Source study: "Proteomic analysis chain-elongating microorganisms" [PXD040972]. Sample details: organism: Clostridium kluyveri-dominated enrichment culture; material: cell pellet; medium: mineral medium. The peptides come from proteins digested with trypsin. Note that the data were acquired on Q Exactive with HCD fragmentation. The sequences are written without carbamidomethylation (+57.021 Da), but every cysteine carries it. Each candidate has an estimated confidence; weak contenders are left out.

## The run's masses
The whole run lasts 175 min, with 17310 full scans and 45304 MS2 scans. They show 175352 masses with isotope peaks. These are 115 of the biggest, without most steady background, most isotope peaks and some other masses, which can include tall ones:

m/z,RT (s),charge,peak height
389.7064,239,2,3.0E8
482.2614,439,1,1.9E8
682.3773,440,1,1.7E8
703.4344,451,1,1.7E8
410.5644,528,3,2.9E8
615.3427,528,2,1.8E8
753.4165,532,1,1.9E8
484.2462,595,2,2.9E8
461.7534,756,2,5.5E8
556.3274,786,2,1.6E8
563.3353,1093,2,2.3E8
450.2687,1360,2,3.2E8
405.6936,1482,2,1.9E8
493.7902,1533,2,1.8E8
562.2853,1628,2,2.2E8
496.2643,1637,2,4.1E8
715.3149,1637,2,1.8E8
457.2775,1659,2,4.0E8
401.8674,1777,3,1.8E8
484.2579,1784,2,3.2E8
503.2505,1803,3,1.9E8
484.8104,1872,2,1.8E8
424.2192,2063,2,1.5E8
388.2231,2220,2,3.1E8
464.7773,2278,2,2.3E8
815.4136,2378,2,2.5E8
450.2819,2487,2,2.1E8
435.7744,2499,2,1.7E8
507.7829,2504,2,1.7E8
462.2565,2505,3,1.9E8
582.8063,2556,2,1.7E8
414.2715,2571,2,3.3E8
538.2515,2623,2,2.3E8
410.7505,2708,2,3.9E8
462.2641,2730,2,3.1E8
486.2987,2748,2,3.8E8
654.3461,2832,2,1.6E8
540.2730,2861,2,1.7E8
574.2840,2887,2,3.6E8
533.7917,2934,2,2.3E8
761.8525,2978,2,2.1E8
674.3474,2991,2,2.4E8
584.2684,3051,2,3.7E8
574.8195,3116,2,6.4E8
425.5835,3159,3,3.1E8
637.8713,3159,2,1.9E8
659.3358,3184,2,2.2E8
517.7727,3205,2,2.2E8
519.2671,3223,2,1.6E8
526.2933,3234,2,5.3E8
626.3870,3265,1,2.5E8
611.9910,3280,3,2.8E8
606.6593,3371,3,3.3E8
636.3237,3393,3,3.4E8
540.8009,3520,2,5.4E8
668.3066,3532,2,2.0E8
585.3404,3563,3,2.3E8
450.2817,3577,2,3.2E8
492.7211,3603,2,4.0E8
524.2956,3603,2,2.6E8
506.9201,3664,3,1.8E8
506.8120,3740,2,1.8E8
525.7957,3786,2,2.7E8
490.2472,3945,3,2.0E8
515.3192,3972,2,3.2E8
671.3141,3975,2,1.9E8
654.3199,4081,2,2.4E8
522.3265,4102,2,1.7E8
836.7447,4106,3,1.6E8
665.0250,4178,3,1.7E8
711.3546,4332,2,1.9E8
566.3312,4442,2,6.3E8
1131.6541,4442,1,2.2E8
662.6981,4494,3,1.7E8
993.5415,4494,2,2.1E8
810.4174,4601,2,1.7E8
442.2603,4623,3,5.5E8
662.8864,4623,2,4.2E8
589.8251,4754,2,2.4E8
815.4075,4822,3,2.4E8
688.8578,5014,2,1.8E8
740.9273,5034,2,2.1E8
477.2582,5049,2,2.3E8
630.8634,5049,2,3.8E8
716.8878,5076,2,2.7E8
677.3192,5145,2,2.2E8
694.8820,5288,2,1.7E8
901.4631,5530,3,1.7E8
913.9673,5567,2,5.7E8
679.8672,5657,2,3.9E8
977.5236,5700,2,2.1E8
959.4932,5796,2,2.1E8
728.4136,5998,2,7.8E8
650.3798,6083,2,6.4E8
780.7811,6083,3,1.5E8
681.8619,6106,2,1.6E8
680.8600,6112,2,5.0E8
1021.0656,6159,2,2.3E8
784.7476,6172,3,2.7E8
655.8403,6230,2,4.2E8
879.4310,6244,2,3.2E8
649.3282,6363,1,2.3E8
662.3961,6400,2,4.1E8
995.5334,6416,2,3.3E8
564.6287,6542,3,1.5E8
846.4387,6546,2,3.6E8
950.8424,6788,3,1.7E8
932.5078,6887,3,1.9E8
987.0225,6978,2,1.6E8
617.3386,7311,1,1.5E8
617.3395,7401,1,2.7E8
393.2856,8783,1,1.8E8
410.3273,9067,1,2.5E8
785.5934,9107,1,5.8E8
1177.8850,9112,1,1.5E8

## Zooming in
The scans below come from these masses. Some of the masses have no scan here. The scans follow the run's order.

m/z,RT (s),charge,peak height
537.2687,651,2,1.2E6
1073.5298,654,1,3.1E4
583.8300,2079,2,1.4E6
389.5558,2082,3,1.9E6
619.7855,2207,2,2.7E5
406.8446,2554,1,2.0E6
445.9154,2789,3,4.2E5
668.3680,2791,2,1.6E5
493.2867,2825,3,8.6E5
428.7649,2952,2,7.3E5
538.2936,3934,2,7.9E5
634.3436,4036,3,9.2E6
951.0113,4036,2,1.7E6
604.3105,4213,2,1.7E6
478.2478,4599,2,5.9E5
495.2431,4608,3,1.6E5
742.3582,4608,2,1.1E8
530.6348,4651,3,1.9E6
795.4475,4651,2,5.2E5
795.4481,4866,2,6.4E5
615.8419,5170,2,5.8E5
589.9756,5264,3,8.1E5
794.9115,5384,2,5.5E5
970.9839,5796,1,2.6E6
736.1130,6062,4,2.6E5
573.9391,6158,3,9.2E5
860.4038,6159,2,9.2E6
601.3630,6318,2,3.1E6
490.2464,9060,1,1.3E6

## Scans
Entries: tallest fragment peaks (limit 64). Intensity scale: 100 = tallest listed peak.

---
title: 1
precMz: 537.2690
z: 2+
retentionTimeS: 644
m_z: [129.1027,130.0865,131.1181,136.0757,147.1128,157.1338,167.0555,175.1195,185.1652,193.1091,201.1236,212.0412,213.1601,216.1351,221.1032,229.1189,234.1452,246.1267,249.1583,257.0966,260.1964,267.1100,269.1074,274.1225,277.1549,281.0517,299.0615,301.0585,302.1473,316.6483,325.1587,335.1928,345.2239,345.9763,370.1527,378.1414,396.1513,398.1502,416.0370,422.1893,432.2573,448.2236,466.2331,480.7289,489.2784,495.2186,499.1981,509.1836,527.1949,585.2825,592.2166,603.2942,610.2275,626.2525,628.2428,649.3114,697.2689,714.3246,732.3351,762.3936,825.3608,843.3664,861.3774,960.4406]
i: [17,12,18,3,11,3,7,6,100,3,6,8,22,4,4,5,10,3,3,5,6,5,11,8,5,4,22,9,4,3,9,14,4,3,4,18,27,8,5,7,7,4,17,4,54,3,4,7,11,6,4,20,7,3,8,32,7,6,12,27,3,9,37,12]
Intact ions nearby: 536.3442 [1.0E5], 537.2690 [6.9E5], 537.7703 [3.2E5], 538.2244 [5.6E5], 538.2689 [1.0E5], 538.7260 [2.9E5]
Peak annotations: 129.1027: y1-H2O, 130.0865: y1-NH3, 147.1128: y1, 185.1652: a2, 201.1236: int VE-CO, 213.1601: b2, 216.1351: y2-H2O, 229.1189: int VE, 234.1452: y2, 267.1100: int EH, 269.1074: int HM, 302.1473: y5²⁺, 335.1928: y3, 370.1527: int HMT, 378.1414: int EEH-H2O, 396.1513: int EEH, 398.1502: int EHM, 422.1893: y7-H2O²⁺, 448.2236: y4-H2O, 466.2331: y4, 480.7289: y8²⁺, 495.2186: int VEEH, 499.1981: int EHMT, 527.1949: int EEHM, 585.2825: y5-H2O, 603.2942: y5, 714.3246: y6-H2O, 732.3351: y6, 843.3664: y7-H2O, 861.3774: y7, 960.4406: y8
Ranking:
  LVEEHMTSK (0.99)

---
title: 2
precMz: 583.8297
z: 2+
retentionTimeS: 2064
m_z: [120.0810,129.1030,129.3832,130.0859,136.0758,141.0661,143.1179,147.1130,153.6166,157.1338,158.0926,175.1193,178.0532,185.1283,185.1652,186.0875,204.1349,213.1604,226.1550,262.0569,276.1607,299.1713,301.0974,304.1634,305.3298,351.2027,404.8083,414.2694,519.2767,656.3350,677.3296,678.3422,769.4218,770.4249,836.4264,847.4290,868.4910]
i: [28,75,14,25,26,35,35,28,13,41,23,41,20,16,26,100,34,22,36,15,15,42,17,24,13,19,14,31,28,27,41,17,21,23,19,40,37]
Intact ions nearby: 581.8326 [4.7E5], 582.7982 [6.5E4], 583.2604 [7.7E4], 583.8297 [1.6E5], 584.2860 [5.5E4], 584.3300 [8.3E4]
Peak annotations: 129.1030: y1-H2O, 130.0859: y1-NH3, 147.1130: y1, 158.0926: a2, 186.0875: b2, 204.1349: y2, 299.1713: b3, 519.2767: y5, 656.3350: y6, 769.4218: y7, 868.4910: y8
Ranking:
  ANIVIHDSIGK (0.99)

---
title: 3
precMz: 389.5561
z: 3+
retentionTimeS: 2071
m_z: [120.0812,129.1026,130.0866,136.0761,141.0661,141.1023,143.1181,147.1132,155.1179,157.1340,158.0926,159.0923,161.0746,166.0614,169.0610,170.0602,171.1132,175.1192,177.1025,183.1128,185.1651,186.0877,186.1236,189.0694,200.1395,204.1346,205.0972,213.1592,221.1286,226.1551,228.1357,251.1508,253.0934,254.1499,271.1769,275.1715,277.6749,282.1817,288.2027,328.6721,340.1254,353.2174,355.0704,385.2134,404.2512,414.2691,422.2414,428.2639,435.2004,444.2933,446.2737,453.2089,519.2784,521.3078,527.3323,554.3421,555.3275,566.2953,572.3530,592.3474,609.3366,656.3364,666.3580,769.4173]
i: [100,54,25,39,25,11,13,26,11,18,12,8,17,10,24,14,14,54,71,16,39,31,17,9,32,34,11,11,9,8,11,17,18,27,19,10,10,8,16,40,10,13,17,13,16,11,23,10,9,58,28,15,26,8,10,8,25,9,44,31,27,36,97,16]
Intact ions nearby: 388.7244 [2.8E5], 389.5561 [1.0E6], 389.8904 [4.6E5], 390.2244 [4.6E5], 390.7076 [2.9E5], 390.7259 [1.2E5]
The same neutral mass as scan 2, in a different charge state and at about the same time. Recurring here: that scan's b2, y1, y2, y5, y6 and y7.
Peak annotations: 129.1026: y1-H2O, 130.0866: y1-NH3, 147.1132: y1, 158.0926: a2, 169.0610: b2-NH3, 186.0877: b2, 186.1236: y2-H2O, 204.1346: y2, 271.1769: a3, 328.6721: y6²⁺, 340.1254: int HDS, 385.2134: y7²⁺, 404.2512: y4, 453.2089: int IHDS, 519.2784: y5, 656.3364: y6, 769.4173: y7
Ranking:
  ANIVIHDSIGK (0.99)

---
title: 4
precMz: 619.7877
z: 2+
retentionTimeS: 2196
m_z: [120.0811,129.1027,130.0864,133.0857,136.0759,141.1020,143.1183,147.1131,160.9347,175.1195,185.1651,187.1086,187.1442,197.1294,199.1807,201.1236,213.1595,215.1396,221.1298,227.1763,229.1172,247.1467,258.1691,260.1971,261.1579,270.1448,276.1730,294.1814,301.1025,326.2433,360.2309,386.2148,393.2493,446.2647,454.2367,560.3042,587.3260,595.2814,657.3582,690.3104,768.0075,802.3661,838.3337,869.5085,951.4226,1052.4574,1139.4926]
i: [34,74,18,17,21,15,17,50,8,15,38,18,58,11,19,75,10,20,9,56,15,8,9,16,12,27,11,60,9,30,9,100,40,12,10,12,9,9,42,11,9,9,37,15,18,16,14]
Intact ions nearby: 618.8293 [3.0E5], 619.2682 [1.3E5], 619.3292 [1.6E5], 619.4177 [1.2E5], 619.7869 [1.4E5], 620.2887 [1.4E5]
Peak annotations: none made
Ranking: unidentified

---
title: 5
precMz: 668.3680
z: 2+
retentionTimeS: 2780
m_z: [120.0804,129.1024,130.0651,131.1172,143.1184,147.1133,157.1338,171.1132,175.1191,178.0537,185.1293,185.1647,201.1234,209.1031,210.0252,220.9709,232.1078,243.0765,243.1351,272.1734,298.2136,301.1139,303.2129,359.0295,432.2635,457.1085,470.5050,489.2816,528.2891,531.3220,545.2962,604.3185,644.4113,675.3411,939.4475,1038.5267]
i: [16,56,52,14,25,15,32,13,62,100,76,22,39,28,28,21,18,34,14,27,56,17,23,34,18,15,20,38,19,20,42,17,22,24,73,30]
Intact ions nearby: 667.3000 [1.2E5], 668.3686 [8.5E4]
Peak annotations: 157.1338: a2, 175.1191: y1, 185.1293: b2, 298.2136: b3, 303.2129: y2, 432.2635: y3, 489.2816: y4, 675.3411: y6, 939.4475: y8, 1038.5267: y9
Ranking:
  IALVTYADGEKR (0.99)

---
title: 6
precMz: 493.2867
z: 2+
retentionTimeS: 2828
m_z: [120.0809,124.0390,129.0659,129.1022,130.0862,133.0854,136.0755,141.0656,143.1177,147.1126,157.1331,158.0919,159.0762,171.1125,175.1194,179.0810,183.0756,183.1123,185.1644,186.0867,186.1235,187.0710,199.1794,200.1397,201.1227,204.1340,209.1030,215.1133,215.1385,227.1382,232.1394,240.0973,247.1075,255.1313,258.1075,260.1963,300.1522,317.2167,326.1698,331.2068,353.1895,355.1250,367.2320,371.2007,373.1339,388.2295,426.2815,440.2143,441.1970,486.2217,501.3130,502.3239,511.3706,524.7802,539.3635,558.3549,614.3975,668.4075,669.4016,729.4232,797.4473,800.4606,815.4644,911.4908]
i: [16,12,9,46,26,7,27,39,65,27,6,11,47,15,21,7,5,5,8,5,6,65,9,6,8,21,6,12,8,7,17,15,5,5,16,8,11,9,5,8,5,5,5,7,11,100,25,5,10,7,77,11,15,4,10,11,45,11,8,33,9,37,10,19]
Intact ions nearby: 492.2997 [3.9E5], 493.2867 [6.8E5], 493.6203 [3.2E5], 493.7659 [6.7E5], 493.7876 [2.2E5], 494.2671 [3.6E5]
Peak annotations: 129.1022: y1-H2O, 130.0862: y1-NH3, 143.1177: a2, 147.1126: y1, 171.1125: b2, 260.1963: y2, 300.1522: b3, 558.3549: y5, 669.4016: y6-NH3, 797.4473: y7-H2O, 815.4644: y7
Ranking:
  GIEQANLLK (0.80)
  none of these (0.20)
Probable co-eluting peptide: GEADLIGVGR, charge 2, m/z 493.77; its peaks: 175.1194: y1, 187.0710: b2, 232.1394: y2, 258.1075: b3, 331.2068: y3, 373.1339: b4, 388.2295: y4, 486.2217: b5, 501.3130: y5, 614.3975: y6, 729.4232: y7, 800.4606: y8

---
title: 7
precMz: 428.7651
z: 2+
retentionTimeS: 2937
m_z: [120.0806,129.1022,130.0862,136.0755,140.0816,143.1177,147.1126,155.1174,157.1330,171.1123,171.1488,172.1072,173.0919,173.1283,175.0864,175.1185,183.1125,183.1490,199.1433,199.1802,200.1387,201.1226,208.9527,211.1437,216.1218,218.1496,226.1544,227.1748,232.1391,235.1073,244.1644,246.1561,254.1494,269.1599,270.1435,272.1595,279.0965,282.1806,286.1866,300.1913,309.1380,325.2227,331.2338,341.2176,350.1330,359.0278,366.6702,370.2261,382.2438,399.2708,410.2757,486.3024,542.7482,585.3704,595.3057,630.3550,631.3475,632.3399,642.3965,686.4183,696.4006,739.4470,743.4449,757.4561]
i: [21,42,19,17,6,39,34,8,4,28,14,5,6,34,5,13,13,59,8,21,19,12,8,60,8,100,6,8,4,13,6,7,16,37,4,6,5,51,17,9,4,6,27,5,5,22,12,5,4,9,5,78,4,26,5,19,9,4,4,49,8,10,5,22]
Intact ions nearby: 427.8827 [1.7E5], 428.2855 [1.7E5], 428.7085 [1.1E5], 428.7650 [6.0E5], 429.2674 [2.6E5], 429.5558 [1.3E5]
Peak annotations: none made
Ranking: no confident match

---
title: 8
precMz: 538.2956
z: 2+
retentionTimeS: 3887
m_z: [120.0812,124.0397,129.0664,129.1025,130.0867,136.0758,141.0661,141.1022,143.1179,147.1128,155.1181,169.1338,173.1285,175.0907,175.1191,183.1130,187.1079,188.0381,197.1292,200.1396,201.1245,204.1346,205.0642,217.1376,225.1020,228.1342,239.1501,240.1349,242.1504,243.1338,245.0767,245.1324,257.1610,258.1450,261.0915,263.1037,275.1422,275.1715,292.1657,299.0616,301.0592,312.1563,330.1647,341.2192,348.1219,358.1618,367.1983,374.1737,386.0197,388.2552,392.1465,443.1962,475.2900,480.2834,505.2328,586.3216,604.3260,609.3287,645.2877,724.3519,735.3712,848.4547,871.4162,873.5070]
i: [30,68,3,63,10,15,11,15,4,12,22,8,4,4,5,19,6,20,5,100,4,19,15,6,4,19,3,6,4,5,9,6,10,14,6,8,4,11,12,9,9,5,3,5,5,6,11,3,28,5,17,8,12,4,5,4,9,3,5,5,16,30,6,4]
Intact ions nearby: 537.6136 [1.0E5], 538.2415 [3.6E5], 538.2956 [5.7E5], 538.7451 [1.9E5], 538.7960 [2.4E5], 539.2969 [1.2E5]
Peak annotations: 129.1025: y1-H2O, 130.0867: y1-NH3, 147.1128: y1, 200.1396: a2, 228.1342: b2, 257.1610: y2-H2O, 258.1450: y2-NH3, 275.1715: y2, 312.1563: int ESL-H2O, 330.1647: int ESL, 341.2192: b3, 348.1219: int MES, 374.1737: int LME, 388.2552: y3, 475.2900: y4, 586.3216: y5-H2O, 604.3260: y5, 735.3712: y6, 848.4547: y7
Ranking:
  NILMESLQK (0.99)

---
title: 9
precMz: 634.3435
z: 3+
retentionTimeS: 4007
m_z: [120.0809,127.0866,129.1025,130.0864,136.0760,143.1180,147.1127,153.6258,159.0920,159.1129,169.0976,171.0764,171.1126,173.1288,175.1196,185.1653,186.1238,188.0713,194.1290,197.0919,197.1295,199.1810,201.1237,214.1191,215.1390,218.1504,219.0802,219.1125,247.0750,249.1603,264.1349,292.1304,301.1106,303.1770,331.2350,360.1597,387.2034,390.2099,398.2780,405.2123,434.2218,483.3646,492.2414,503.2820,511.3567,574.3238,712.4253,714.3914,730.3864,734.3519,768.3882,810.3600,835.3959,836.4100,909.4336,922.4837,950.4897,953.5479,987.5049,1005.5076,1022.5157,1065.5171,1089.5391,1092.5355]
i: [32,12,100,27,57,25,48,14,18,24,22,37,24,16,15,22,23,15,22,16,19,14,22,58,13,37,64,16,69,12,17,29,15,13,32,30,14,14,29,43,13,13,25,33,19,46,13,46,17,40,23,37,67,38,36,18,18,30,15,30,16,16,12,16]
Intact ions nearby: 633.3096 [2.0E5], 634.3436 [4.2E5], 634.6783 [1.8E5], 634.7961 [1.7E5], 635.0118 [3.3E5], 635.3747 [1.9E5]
Peak annotations: 129.1025: y1-H2O, 130.0864: y1-NH3, 147.1127: y1, 201.1237: y2-NH3, 218.1504: y2, 331.2350: y3, 398.2780: b4, 483.3646: a5, 503.2820: y5, 511.3567: b5, 574.3238: y6, 712.4253: b8, 734.3519: y7, 835.3959: y8, 953.5479: b11, 987.5049: y10-H2O, 1005.5076: y10, 1092.5355: y11
Ranking:
  KVAVIGSGPSGLTCAGDLAK (0.99)

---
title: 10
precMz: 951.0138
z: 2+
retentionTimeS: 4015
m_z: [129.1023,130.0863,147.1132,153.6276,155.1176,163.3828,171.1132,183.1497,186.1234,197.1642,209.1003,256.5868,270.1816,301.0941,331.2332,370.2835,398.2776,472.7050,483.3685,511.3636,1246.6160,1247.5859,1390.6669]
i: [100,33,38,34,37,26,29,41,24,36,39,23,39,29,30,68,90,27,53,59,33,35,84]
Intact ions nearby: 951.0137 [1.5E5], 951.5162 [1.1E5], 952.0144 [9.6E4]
The same neutral mass as scan 9, at another charge and at about the same time. Shared peaks include scan 9's b4, b5, y1 and y3.
Peak annotations: 129.1023: y1-H2O, 130.0863: y1-NH3, 147.1132: y1, 270.1816: int VAV, 331.2332: y3, 370.2835: a4, 398.2776: b4, 483.3685: a5, 511.3636: b5, 1246.6160: y13, 1390.6669: y15
Ranking:
  KVAVIGSGPSGLTCAGDLAK (0.90)

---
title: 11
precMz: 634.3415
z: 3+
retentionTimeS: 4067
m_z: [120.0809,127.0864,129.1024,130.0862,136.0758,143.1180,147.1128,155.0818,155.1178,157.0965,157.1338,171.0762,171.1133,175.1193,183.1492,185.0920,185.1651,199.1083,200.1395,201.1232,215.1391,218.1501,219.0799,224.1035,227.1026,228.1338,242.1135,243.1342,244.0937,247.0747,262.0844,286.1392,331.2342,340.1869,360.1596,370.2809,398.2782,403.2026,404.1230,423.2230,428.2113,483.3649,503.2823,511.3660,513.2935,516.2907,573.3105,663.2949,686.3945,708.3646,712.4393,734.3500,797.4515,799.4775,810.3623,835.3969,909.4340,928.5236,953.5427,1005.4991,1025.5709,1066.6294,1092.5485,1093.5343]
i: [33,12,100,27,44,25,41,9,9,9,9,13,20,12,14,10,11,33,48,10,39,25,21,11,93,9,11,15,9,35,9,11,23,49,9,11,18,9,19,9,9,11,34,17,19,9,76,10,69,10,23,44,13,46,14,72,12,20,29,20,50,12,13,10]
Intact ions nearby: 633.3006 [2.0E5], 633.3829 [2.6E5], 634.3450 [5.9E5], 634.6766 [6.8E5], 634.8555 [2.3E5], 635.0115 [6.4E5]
Same precursor as scan 9. Shared peaks include that scan's y1, y2, y3, y5, y7, y8, y10 and y11.
Peak annotations: 129.1024: y1-H2O, 130.0862: y1-NH3, 147.1128: y1, 200.1395: y2-H2O, 201.1232: y2-NH3, 218.1501: y2, 224.1035: int SGP-H2O, 242.1135: int SGP, 244.0937: int AGD, 286.1392: int GDL, 331.2342: y3, 370.2809: a4, 398.2782: b4, 404.1230: int CAGD, 483.3649: a5, 503.2823: y5, 511.3660: b5, 712.4393: b8, 734.3500: y7, 835.3969: y8, 953.5427: b11, 1005.4991: y10, 1066.6294: b12, 1092.5485: y11
Ranking:
  KVAVIGSGPSGLTCAGDLAK (0.99)

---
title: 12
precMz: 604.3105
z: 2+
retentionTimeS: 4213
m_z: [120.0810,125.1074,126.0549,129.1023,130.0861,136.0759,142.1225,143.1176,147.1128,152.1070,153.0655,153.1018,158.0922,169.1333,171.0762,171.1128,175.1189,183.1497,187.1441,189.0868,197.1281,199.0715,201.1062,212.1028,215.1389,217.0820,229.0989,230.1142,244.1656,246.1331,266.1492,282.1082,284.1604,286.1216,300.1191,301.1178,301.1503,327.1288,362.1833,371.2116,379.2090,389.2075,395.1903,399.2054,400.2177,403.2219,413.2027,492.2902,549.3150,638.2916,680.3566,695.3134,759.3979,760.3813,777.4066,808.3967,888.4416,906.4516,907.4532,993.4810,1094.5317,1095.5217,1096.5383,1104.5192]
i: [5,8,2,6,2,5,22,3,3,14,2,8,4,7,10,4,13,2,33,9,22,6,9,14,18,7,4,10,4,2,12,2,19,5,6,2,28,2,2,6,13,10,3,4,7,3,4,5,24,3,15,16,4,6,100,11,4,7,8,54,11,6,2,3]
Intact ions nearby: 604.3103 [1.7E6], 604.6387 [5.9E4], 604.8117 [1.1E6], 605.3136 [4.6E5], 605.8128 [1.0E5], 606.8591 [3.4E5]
Peak annotations: 120.0810: immonium F, 143.1176: int GI-CO, 158.0922: y1-NH3, 171.0762: int TS-H2O, 171.1128: int GI, 175.1189: y1, 187.1441: a2, 189.0868: int TS, 197.1281: b2-H2O, 199.0715: int SE-H2O, 201.1062: int PM-CO, 215.1389: b2, 217.0820: int SE, 229.0989: int PM, 284.1604: b3-H2O, 286.1216: int PMG, 362.1833: y3-NH3, 379.2090: y3, 389.2075: y7²⁺, 399.2054: int PMGI, 413.2027: b4-H2O, 492.2902: y4, 549.3150: y5, 680.3566: y6, 760.3813: y7-NH3, 777.4066: y7, 888.4416: y8-H2O, 906.4516: y8, 907.4532: y8 iso1, 993.4810: y9, 1094.5317: y10
Ranking:
  LTSEPMGIGFR (0.99)

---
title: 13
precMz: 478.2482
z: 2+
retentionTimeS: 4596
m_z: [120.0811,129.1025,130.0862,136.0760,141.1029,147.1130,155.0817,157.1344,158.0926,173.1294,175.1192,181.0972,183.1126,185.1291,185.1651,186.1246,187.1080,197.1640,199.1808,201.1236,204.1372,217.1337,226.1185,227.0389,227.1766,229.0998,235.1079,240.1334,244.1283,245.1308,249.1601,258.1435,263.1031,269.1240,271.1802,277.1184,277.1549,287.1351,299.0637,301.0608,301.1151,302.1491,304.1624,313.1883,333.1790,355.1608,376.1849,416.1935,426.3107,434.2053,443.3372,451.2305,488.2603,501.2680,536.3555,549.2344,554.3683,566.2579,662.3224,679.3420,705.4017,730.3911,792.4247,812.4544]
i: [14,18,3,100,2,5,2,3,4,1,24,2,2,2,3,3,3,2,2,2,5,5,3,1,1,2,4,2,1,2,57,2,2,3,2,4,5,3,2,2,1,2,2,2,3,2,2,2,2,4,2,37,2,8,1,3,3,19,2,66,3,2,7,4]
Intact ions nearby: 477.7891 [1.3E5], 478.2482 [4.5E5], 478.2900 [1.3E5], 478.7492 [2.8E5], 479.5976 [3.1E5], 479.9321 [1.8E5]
Peak annotations: 120.0811: immonium F, 136.0760: immonium Y, 158.0926: y1-NH3, 175.1192: y1, 199.1808: int IL-CO, 227.1766: int IL, 235.1079: int DF-CO, 249.1601: a2, 263.1031: int DF, 277.1184: int FE, 277.1549: b2, 287.1351: y2-NH3, 304.1624: y2, 376.1849: int LDF, 434.2053: y3-NH3, 451.2305: y3, 549.2344: y4-NH3, 566.2579: y4, 679.3420: y5, 792.4247: y6
Ranking:
  YILDFER (0.99)

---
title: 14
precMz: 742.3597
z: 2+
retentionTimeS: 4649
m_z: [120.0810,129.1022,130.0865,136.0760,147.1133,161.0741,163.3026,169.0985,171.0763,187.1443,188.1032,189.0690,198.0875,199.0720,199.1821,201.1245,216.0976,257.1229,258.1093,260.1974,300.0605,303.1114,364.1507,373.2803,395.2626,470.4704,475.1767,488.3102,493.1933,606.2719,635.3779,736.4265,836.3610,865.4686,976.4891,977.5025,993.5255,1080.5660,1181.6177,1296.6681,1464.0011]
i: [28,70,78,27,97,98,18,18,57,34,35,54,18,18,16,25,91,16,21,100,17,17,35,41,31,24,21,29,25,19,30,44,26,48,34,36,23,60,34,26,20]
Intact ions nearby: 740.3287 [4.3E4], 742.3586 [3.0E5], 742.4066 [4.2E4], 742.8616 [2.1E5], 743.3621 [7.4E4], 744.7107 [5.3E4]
Peak annotations: 120.0810: immonium F, 129.1022: y1-H2O, 130.0865: y1-NH3, 147.1133: y1, 161.0741: a2, 188.1032: int NT-CO, 189.0690: b2, 198.0875: int NT-H2O, 216.0976: int NT, 258.1093: int QE, 260.1974: y2, 303.1114: b3, 364.1507: int TFD, 373.2803: y3, 488.3102: y4, 493.1933: int ETFD, 635.3779: y5, 736.4265: y6, 865.4686: y7, 976.4891: y8-NH3, 993.5255: y8, 1080.5660: y9, 1181.6177: y10
Ranking:
  GMNTSQETFDIIK (0.99)

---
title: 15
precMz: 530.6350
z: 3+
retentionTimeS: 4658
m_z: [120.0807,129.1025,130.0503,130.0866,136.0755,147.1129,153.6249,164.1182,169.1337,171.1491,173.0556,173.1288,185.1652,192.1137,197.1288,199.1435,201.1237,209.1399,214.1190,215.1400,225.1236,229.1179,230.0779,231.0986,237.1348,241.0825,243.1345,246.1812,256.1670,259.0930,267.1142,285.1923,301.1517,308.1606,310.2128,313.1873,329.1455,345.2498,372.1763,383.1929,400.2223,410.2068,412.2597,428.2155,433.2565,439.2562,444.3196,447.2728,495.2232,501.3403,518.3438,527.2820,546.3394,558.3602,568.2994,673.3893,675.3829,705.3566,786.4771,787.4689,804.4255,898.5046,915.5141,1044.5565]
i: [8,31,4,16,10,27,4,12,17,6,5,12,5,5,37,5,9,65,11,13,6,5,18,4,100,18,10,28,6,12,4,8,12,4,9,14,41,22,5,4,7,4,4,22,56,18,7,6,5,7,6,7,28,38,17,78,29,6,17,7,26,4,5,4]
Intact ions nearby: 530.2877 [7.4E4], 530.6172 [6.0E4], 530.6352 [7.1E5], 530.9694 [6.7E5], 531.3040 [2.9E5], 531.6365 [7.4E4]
Peak annotations: 129.1025: y1-H2O, 130.0866: y1-NH3, 147.1129: y1, 169.1337: int VP-CO, 171.1491: int VV-CO, 173.0556: int DG, 173.1288: y3²⁺, 197.1288: int VP, 199.1435: int VV, 201.1237: int ID-CO, 209.1399: a2, 214.1190: int GGV, 215.1400: int IE-CO, 225.1236: int IE-H2O, 229.1179: int ID, 230.0779: int DGG, 231.0986: int EE-CO, 237.1348: b2, 241.0825: int EE-H2O, 243.1345: int IE, 246.1812: y2, 256.1670: int GVV, 259.0930: int EE, 310.2128: int PVI, 313.1873: int GGVV, 329.1455: int DGGV, 345.2498: y3, 372.1763: int IEE, 433.2565: b4, 439.2562: int PVIE, 444.3196: y4, 501.3403: y5, 518.3438: a5, 546.3394: b5, 558.3602: y6, 568.2994: int PVIEE, 673.3893: y7, 675.3829: b6, 786.4771: y8, 804.4255: b7, 915.5141: y9, 1044.5565: y10
Ranking:
  HVPVIEEIDGGVVVK (0.99)

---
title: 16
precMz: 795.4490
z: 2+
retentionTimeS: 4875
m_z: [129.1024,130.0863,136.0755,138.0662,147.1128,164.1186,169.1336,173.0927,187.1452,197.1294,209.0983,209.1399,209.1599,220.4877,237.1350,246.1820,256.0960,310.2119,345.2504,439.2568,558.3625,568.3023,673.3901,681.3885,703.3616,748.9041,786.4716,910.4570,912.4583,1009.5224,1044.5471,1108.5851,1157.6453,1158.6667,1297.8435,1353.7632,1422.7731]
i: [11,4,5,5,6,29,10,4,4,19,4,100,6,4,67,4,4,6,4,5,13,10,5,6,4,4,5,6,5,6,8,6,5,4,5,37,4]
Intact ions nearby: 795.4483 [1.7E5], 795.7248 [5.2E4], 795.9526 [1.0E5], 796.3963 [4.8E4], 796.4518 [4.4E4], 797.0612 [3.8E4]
The same neutral mass as scan 15, in a different charge state, but 4 min later. Recurring here: that scan's b2, y1, y2, y3, y6, y7 and y8.
Peak annotations: 129.1024: y1-H2O, 130.0863: y1-NH3, 147.1128: y1, 169.1336: int VP-CO, 197.1294: int VP, 209.1399: a2, 237.1350: b2, 246.1820: y2, 310.2119: int PVI, 345.2504: y3, 439.2568: int PVIE, 558.3625: y6, 568.3023: int PVIEE, 673.3901: y7, 786.4716: y8, 1157.6453: y11, 1353.7632: y13
Ranking:
  HVPVIEEIDGGVVVK (0.99)

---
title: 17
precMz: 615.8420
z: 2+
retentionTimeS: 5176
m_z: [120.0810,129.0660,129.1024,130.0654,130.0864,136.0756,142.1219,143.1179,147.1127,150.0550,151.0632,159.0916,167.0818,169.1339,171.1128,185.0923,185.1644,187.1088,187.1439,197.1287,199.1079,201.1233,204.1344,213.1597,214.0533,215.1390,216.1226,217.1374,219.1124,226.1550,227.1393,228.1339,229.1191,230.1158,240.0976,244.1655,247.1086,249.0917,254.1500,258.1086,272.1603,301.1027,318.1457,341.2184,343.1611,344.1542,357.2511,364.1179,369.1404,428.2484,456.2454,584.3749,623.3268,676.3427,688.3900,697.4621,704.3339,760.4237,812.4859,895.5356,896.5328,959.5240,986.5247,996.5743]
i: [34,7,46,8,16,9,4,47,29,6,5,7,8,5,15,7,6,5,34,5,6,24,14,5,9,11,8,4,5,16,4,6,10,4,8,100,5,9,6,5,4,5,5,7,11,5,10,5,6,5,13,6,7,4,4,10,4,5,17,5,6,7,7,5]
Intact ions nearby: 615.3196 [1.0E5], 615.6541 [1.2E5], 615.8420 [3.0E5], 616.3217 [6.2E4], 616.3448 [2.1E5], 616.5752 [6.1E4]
Peak annotations: 129.1024: y1-H2O, 130.0864: y1-NH3, 143.1179: a2, 147.1127: y1, 171.1128: b2, 226.1550: y2-H2O, 227.1393: y2-NH3, 244.1655: y2, 254.1500: b3-H2O, 272.1603: b3, 341.2184: int INL, 343.1611: int DIN, 357.2511: y3, 364.1179: int TM(ox)D, 456.2454: int DINL, 584.3749: y5, 697.4621: y6, 812.4859: y7, 959.5240: y8, 996.5743: y9-CH4SO
Ranking:
  GLTM(ox)DINLLPK (0.99)

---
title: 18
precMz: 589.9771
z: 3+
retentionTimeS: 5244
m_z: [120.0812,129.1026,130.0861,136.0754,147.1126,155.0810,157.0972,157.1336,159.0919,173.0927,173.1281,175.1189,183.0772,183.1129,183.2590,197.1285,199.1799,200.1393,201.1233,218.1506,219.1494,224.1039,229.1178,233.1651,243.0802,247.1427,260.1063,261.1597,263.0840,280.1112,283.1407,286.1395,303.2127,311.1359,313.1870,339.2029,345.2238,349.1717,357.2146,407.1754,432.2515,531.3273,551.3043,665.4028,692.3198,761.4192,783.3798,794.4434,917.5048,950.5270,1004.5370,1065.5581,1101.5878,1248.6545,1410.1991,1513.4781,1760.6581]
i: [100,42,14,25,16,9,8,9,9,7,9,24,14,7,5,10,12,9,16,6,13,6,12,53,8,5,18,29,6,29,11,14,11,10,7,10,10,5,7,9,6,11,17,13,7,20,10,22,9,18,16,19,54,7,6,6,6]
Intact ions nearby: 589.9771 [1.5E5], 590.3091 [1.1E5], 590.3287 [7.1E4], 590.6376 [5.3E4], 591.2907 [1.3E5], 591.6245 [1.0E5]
Peak annotations: 120.0812: immonium F, 129.1026: int GV-CO, 157.0972: int GV, 173.1281: int VT-CO, 175.1189: y1, 183.1129: int VT-H2O, 201.1233: int VT, 219.1494: int FV-CO, 229.1178: int EV, 233.1651: a2, 247.1427: int FV, 260.1063: int VC, 261.1597: b2, 303.2127: y2, 339.2029: int VEK-H2O, 357.2146: int VEK, 407.1754: int FVC, 432.2515: y3, 531.3273: y4, 551.3043: y10²⁺, 761.4192: y6, 917.5048: y8, 1004.5370: y9, 1101.5878: y10, 1248.6545: y11
Ranking:
  IFVCFPSGVTEVEKR (0.99)

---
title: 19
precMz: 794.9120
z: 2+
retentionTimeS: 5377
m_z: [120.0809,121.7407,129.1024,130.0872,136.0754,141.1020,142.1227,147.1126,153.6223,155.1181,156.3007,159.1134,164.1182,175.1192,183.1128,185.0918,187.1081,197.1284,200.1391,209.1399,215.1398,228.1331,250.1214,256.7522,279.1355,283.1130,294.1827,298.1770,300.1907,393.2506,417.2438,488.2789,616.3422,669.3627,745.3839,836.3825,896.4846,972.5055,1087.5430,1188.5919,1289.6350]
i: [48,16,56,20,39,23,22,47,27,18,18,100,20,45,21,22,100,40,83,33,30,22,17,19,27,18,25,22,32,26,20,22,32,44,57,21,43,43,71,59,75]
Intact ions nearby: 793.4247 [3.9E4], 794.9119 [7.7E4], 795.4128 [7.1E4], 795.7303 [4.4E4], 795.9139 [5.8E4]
Peak annotations: 159.1134: a2, 175.1192: y1, 187.1081: b2, 197.1284: int LT-H2O, 200.1391: int NI-CO, 215.1398: int LT, 228.1331: int NI, 300.1907: b3, 417.2438: y3, 488.2789: y4, 616.3422: y5, 745.3839: y6, 972.5055: y8, 1087.5430: y9, 1188.5919: y10, 1289.6350: y11
Ranking:
  SVLTTDNIEQAIER (0.99)

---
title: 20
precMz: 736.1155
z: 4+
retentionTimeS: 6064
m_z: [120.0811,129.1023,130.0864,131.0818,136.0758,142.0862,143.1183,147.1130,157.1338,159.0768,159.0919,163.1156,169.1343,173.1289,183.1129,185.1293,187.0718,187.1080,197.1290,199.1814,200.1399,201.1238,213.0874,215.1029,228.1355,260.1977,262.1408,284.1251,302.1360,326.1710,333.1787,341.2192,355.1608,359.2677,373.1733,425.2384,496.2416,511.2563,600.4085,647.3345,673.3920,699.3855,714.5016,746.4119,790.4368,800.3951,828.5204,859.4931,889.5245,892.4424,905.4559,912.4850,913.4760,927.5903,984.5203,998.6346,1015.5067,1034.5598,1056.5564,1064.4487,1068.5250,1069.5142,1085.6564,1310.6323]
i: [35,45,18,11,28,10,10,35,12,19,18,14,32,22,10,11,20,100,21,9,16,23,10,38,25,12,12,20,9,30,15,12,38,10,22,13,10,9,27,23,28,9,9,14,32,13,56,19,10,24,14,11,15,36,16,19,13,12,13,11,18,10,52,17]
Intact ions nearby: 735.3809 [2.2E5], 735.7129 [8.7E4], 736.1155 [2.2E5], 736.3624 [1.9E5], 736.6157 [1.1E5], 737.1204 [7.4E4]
Peak annotations: 120.0811: immonium F, 129.1023: y1-H2O, 130.0864: y1-NH3, 136.0758: immonium Y, 147.1130: y1, 173.1289: a2, 183.1129: b2-H2O, 201.1238: b2, 262.1408: y2, 333.1787: y3, 341.2192: int LNI, 790.4368: y7, 905.4559: y8, 1068.5250: y9, 1310.6323: y11
Ranking:
  ISGGDNRFDTNLNILNQYDSELKADK picked at isotope +1 (0.85)
  none of these (0.15)

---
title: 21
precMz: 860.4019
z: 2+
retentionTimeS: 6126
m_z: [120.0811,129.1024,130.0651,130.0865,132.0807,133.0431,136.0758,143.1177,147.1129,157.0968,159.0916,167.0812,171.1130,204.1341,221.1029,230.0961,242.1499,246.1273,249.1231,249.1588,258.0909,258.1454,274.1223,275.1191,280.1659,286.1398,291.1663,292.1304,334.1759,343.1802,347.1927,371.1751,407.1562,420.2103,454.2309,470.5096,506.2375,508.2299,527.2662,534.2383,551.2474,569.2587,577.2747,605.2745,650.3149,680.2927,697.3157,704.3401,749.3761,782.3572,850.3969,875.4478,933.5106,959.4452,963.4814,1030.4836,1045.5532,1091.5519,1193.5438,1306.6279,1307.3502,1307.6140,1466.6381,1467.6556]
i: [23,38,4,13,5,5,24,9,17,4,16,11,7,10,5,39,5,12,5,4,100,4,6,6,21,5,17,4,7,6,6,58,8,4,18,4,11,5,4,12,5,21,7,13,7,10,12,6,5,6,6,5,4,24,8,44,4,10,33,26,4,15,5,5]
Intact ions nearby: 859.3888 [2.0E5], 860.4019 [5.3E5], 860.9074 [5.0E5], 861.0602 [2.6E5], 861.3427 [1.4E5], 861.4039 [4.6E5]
Peak annotations: 129.1024: a2, 130.0865: y1-NH3, 133.0431: immonium C(cam), 136.0758: immonium Y, 147.1129: y1, 157.0968: b2, 204.1341: y2, 291.1663: y3, 334.1759: int YAV, 371.1751: int PCL, 407.1562: int YQD, 454.2309: y4, 527.2662: b5, 534.2383: int PCLY, 551.2474: y5-H2O, 569.2587: y5, 605.2745: int PCLYA, 680.2927: y6-NH3, 697.3157: y6, 704.3401: int PCLYAV, 782.3572: y13²⁺, 959.4452: y8, 1030.4836: y9, 1193.5438: y10, 1306.6279: y11
Ranking:
  GVPCLYAVYQDYSGK (0.99)

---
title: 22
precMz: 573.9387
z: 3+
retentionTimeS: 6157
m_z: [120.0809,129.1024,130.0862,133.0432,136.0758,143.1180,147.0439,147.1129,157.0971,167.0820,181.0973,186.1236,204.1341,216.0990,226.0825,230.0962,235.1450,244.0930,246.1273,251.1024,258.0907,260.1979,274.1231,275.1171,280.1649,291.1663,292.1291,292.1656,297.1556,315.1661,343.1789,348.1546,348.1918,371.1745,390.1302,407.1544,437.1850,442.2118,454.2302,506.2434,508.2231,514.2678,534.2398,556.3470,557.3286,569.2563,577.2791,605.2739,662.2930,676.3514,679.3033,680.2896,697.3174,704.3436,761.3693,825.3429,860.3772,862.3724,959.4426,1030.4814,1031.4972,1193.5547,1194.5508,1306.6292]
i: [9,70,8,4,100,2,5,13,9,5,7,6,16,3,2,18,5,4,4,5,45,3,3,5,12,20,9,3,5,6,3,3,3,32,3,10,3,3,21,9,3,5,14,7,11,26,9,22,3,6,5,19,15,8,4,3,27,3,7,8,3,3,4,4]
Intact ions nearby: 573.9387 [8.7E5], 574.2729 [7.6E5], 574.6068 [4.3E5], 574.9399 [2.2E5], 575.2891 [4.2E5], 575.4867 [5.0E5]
The same neutral mass as scan 21, in a different charge state. The peaks in common include that scan's y3, y4, y5, y6, y8, y9, y10 and y11.
Peak annotations: 129.1024: a2, 130.0862: y1-NH3, 133.0432: immonium C(cam), 136.0758: immonium Y, 147.1129: y1, 157.0971: b2, 186.1236: y2-H2O, 204.1341: y2, 216.0990: int QD-CO, 230.0962: int PC-CO, 244.0930: int QD, 246.1273: int CL-CO, 251.1024: int YS, 258.0907: int PC, 274.1231: int CL, 291.1663: y3, 292.1291: int YQ, 348.1918: int LYA, 371.1745: int PCL, 407.1544: int YQD, 437.1850: int CLY, 454.2302: y4, 508.2231: int CLYA, 534.2398: int PCLY, 569.2563: y5, 605.2739: int PCLYA, 679.3033: y6-H2O, 680.2896: y6-NH3, 697.3174: y6, 704.3436: int PCLYAV, 761.3693: b7, 860.3772: y7, 959.4426: y8, 1030.4814: y9, 1193.5547: y10, 1194.5508: y10 iso1, 1306.6292: y11
Ranking:
  GVPCLYAVYQDYSGK (0.99)

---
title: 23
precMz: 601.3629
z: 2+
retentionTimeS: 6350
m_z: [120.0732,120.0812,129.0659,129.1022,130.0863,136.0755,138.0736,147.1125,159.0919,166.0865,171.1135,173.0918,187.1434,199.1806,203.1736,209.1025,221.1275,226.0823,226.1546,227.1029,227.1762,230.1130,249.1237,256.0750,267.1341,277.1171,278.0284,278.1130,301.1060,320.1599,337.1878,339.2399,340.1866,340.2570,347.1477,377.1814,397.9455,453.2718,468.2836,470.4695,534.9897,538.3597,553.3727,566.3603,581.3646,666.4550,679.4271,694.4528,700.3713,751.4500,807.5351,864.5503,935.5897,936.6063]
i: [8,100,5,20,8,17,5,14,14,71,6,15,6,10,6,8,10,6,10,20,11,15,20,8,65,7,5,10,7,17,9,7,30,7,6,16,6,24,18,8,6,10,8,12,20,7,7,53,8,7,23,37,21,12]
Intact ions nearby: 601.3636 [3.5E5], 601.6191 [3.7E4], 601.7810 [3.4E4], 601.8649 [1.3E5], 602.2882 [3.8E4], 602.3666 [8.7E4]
Peak annotations: 120.0812: immonium F, 129.0659: int GA, 166.0865: y1, 171.1135: int IG, 173.0918: int AT, 199.1806: int IL-CO, 226.1546: b2, 227.1029: int PE, 227.1762: int IL, 230.1130: int GAT, 249.1237: y2-H2O, 267.1341: y2, 320.1599: y3-H2O, 337.1878: b3-H2O, 340.1866: int PEI, 340.2570: int ILL, 377.1814: y4-H2O, 453.2718: int PEIL, 468.2836: b4, 553.3727: a5, 581.3646: b5, 666.4550: a6, 694.4528: b6, 807.5351: b7, 864.5503: b8, 935.5897: b9
Ranking:
  KPEILLIGATF (0.99)

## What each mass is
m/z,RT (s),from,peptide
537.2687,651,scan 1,LVEEHMTSK
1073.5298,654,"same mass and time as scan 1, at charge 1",LVEEHMTSK
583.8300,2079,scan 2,ANIVIHDSIGK
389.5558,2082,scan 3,ANIVIHDSIGK
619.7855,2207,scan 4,unassigned
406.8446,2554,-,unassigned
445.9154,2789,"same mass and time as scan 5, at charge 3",IALVTYADGEKR
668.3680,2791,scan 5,IALVTYADGEKR
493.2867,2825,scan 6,GIEQANLLK (uncertain)
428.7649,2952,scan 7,unassigned
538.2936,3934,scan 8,NILMESLQK
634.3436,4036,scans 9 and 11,KVAVIGSGPSGLTCAGDLAK
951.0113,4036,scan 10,KVAVIGSGPSGLTCAGDLAK
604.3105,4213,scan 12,LTSEPMGIGFR
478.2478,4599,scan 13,YILDFER
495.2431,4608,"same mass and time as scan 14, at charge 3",GMNTSQETFDIIK
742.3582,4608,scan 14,GMNTSQETFDIIK
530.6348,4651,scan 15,HVPVIEEIDGGVVVK
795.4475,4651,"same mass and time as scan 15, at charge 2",HVPVIEEIDGGVVVK
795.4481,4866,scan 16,HVPVIEEIDGGVVVK
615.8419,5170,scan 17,GLTM(ox)DINLLPK
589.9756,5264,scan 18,IFVCFPSGVTEVEKR
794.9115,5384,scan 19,SVLTTDNIEQAIER
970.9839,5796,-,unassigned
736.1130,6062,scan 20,ISGGDNRFDTNLNILNQYDSELKADK picked at isotope +1
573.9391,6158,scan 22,GVPCLYAVYQDYSGK
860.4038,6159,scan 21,GVPCLYAVYQDYSGK
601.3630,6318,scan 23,KPEILLIGATF
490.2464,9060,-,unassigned